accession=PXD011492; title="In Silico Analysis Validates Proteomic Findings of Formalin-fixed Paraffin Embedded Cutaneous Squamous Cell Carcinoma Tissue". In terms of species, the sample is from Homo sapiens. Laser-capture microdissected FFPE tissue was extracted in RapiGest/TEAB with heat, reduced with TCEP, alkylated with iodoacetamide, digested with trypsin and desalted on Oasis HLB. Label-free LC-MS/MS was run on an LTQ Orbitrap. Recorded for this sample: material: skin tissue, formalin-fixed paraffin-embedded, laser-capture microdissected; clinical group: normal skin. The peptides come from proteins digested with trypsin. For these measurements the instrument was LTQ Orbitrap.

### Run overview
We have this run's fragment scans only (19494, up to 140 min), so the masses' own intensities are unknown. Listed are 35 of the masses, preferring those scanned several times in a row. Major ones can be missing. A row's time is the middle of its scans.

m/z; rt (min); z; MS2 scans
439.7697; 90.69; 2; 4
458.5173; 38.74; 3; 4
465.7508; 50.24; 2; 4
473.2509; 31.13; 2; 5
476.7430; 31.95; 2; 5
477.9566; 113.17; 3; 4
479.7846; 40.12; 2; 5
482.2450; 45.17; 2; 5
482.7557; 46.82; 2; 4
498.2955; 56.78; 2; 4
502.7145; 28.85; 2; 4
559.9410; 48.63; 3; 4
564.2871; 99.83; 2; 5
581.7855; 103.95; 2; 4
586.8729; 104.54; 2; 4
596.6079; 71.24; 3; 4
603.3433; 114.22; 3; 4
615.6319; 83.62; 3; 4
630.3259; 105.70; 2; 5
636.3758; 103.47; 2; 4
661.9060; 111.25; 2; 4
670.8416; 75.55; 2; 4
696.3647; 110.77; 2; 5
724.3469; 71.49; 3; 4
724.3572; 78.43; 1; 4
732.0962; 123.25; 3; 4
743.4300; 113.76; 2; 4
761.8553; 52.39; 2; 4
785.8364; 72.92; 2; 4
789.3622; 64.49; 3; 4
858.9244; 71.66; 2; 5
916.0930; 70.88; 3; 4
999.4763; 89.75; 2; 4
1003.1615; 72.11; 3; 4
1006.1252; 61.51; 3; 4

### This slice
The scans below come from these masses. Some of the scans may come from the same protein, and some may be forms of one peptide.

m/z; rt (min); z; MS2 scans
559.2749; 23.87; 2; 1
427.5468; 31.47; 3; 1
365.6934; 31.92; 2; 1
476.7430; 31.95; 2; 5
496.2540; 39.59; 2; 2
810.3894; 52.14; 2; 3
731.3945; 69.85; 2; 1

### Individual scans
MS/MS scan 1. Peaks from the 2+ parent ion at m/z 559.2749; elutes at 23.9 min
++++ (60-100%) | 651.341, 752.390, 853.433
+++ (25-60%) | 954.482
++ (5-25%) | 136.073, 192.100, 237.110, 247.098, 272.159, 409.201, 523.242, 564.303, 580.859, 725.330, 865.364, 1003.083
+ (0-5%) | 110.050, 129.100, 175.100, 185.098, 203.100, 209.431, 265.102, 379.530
Putative peptide: YTTTSSSSRK
Confidence: very strong
Next best: none
Peak annotations: 129.100 (y1-H2O), 136.073 (imm(Y)), 203.100 (internal-TT), 564.303 (y5), 651.341 (y6), 752.390 (y7), 853.433 (y8), 954.482 (y9)

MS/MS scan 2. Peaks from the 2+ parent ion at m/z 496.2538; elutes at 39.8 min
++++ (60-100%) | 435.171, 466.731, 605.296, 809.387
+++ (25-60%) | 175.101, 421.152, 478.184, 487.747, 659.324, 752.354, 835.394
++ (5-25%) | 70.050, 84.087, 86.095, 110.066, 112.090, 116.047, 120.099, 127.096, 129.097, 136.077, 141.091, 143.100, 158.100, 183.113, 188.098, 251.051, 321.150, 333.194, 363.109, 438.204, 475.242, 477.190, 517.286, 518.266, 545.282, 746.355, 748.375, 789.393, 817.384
Putative peptide: [Delta:H(2)C(2)]-RGFSANSAR
Confidence: moderate
Next best: none
Peak annotations: 112.090 (imm(R-NH3)), 487.747 (prec-NH3++), 517.286 (a5), 518.266 (y5), 545.282 (b5), 605.296 (y6), 659.324 (b6), 746.355 (b7), 809.387 (y8)

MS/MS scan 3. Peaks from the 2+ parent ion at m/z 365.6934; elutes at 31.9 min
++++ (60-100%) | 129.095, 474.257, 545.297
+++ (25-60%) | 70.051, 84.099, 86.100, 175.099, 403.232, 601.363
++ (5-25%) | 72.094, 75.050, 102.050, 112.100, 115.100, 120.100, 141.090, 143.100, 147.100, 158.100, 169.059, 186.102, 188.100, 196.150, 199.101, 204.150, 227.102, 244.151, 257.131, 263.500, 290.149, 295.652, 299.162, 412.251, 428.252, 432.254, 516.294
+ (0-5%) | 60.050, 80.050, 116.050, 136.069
Putative peptide: GQAALDR
Confidence: very strong
Next best: none
Peak annotations: 169.059 (b2-NH3), 257.131 (b3), 290.149 (y2), 403.232 (y3), 474.257 (y4), 545.297 (y5)

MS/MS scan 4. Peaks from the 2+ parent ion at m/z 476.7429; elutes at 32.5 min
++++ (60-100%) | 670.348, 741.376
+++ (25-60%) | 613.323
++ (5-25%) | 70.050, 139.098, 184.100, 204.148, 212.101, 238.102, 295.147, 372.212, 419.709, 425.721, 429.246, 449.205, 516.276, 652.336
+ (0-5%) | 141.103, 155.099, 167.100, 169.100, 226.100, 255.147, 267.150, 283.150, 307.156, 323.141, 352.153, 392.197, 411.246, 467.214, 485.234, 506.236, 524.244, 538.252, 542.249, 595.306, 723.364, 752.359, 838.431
Putative peptide: [Carbamidomethyl]-GPAGPSGPAGK
Confidence: strong
Next best: none
Peak annotations: 141.103 (internal-PA-CO), 169.100 (internal-PA), 184.100 (a2), 212.101 (b2), 255.147 (a3), 307.156 (y7++), 372.212 (y4), 419.709 (y10++), 429.246 (y5), 467.214 (internal-PAGPSG), 506.236 (b6-H2O), 516.276 (y6), 524.244 (b6), 595.306 (y7-H2O), 613.323 (y7), 652.336 (y8-H2O), 670.348 (y8), 723.364 (y9-H2O), 741.376 (y9), 838.431 (y10)

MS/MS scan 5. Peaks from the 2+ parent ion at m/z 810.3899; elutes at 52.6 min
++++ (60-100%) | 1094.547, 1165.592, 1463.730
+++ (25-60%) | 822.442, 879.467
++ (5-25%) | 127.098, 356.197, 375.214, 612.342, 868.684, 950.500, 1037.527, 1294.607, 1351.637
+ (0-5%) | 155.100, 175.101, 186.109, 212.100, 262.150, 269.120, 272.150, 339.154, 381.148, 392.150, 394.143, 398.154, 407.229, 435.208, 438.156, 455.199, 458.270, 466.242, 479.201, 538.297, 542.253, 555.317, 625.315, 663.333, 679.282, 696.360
Putative peptide: GPNGEAGSAGPP[Oxidation]GPP[Oxidation]GLR
Confidence: moderate
Next best: none
Peak annotations: 212.100 (internal-PN), 269.120 (b3), 438.156 (b5-NH3), 458.270 (y4), 538.297 (y5-NH3), 555.317 (y5), 612.342 (y6), 822.442 (y8), 879.467 (y9), 950.500 (y10), 1037.527 (y11), 1094.547 (y12), 1165.592 (y13), 1294.607 (y14), 1351.637 (y15)

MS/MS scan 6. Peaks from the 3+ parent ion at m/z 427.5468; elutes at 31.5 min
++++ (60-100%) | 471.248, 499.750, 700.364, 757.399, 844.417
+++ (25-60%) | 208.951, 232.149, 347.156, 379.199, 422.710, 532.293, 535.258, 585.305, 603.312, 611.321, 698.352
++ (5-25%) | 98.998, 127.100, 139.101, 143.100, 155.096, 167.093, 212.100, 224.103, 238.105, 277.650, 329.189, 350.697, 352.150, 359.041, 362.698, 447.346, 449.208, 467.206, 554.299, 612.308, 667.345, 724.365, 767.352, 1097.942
Relative to scan 4, this peptide measures about 328.15 Da heavier. Shared peaks include scan 4's b2. Shifted by that mass: scan 4's y4 to 700.364 (y7 here), y5 to 757.399 (y8 here), y6 to 844.417 (y9 here).
Putative peptide: [Carbamidomethyl]-GPAGPSGPAGKDGR
Confidence: moderate
Next best: none
Peak annotations: 212.100 (b2), 232.149 (y2), 347.156 (y3), 350.697 (y7++), 379.199 (y8++), 422.710 (y9++), 471.248 (y10++), 499.750 (y11++), 532.293 (y5), 535.258 (y12++), 585.305 (y6-H2O), 603.312 (y6), 700.364 (y7), 757.399 (y8), 844.417 (y9)

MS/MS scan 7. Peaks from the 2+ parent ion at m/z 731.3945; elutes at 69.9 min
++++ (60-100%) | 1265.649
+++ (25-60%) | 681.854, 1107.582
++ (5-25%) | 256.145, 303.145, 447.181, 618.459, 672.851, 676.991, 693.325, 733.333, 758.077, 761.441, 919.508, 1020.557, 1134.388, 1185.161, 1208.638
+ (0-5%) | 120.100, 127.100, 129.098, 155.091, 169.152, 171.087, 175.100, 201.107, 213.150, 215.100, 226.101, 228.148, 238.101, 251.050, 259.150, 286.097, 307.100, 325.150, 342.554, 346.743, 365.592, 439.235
Putative peptide: VPGTSTSATLTGLTR
Confidence: very strong
Next best: none
Peak annotations: 672.851 (y14-H2O++), 681.854 (y14++), 761.441 (y7), 919.508 (y9), 1020.557 (y10), 1107.582 (y11), 1208.638 (y12), 1265.649 (y13)

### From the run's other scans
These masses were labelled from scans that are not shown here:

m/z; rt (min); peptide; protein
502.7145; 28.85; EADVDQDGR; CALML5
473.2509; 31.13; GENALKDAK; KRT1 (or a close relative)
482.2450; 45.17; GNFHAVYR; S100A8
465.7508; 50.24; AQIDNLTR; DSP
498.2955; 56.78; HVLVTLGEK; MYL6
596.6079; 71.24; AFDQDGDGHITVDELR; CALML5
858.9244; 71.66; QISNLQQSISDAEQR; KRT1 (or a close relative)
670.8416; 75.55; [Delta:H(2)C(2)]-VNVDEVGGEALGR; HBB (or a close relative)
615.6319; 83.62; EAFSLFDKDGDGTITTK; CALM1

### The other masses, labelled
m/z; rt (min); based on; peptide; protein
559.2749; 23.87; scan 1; YTTTSSSSRK; KRT6A (or a close relative)
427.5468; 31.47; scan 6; [Carbamidomethyl]-GPAGPSGPAGKDGR (uncertain); COL1A2, if the peptide is right
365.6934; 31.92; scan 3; GQAALDR; RPL13A
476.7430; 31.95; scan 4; [Carbamidomethyl]-GPAGPSGPAGK; COL1A2
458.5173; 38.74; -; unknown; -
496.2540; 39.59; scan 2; [Delta:H(2)C(2)]-RGFSANSAR (uncertain); KRT6A (or a close relative), if the peptide is right
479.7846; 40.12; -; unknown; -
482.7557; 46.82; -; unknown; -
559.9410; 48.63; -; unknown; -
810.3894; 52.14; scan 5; GPNGEAGSAGPP[Oxidation]GPP[Oxidation]GLR (uncertain); COL1A2, if the peptide is right
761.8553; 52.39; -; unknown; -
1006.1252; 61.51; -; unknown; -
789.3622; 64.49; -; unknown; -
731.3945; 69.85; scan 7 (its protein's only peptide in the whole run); VPGTSTSATLTGLTR; FN1 (rests on one peptide)
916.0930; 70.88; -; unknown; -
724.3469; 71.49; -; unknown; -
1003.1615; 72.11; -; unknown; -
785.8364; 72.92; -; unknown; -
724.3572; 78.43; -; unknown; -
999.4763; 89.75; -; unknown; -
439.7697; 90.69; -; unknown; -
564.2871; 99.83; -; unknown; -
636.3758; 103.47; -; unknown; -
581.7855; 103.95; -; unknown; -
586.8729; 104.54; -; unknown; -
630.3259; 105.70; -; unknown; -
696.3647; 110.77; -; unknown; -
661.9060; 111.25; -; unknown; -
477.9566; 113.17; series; probably a PEG-type polymer or detergent, in a series 44.026 Da apart in neutral mass; -
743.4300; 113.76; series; probably a PEG-type polymer or detergent, in a series 44.026 Da apart in neutral mass; -
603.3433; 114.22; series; probably a PEG-type polymer or detergent, in a series 44.026 Da apart in neutral mass; -
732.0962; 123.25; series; probably a PEG-type polymer or detergent, in a series 44.026 Da apart in neutral mass; -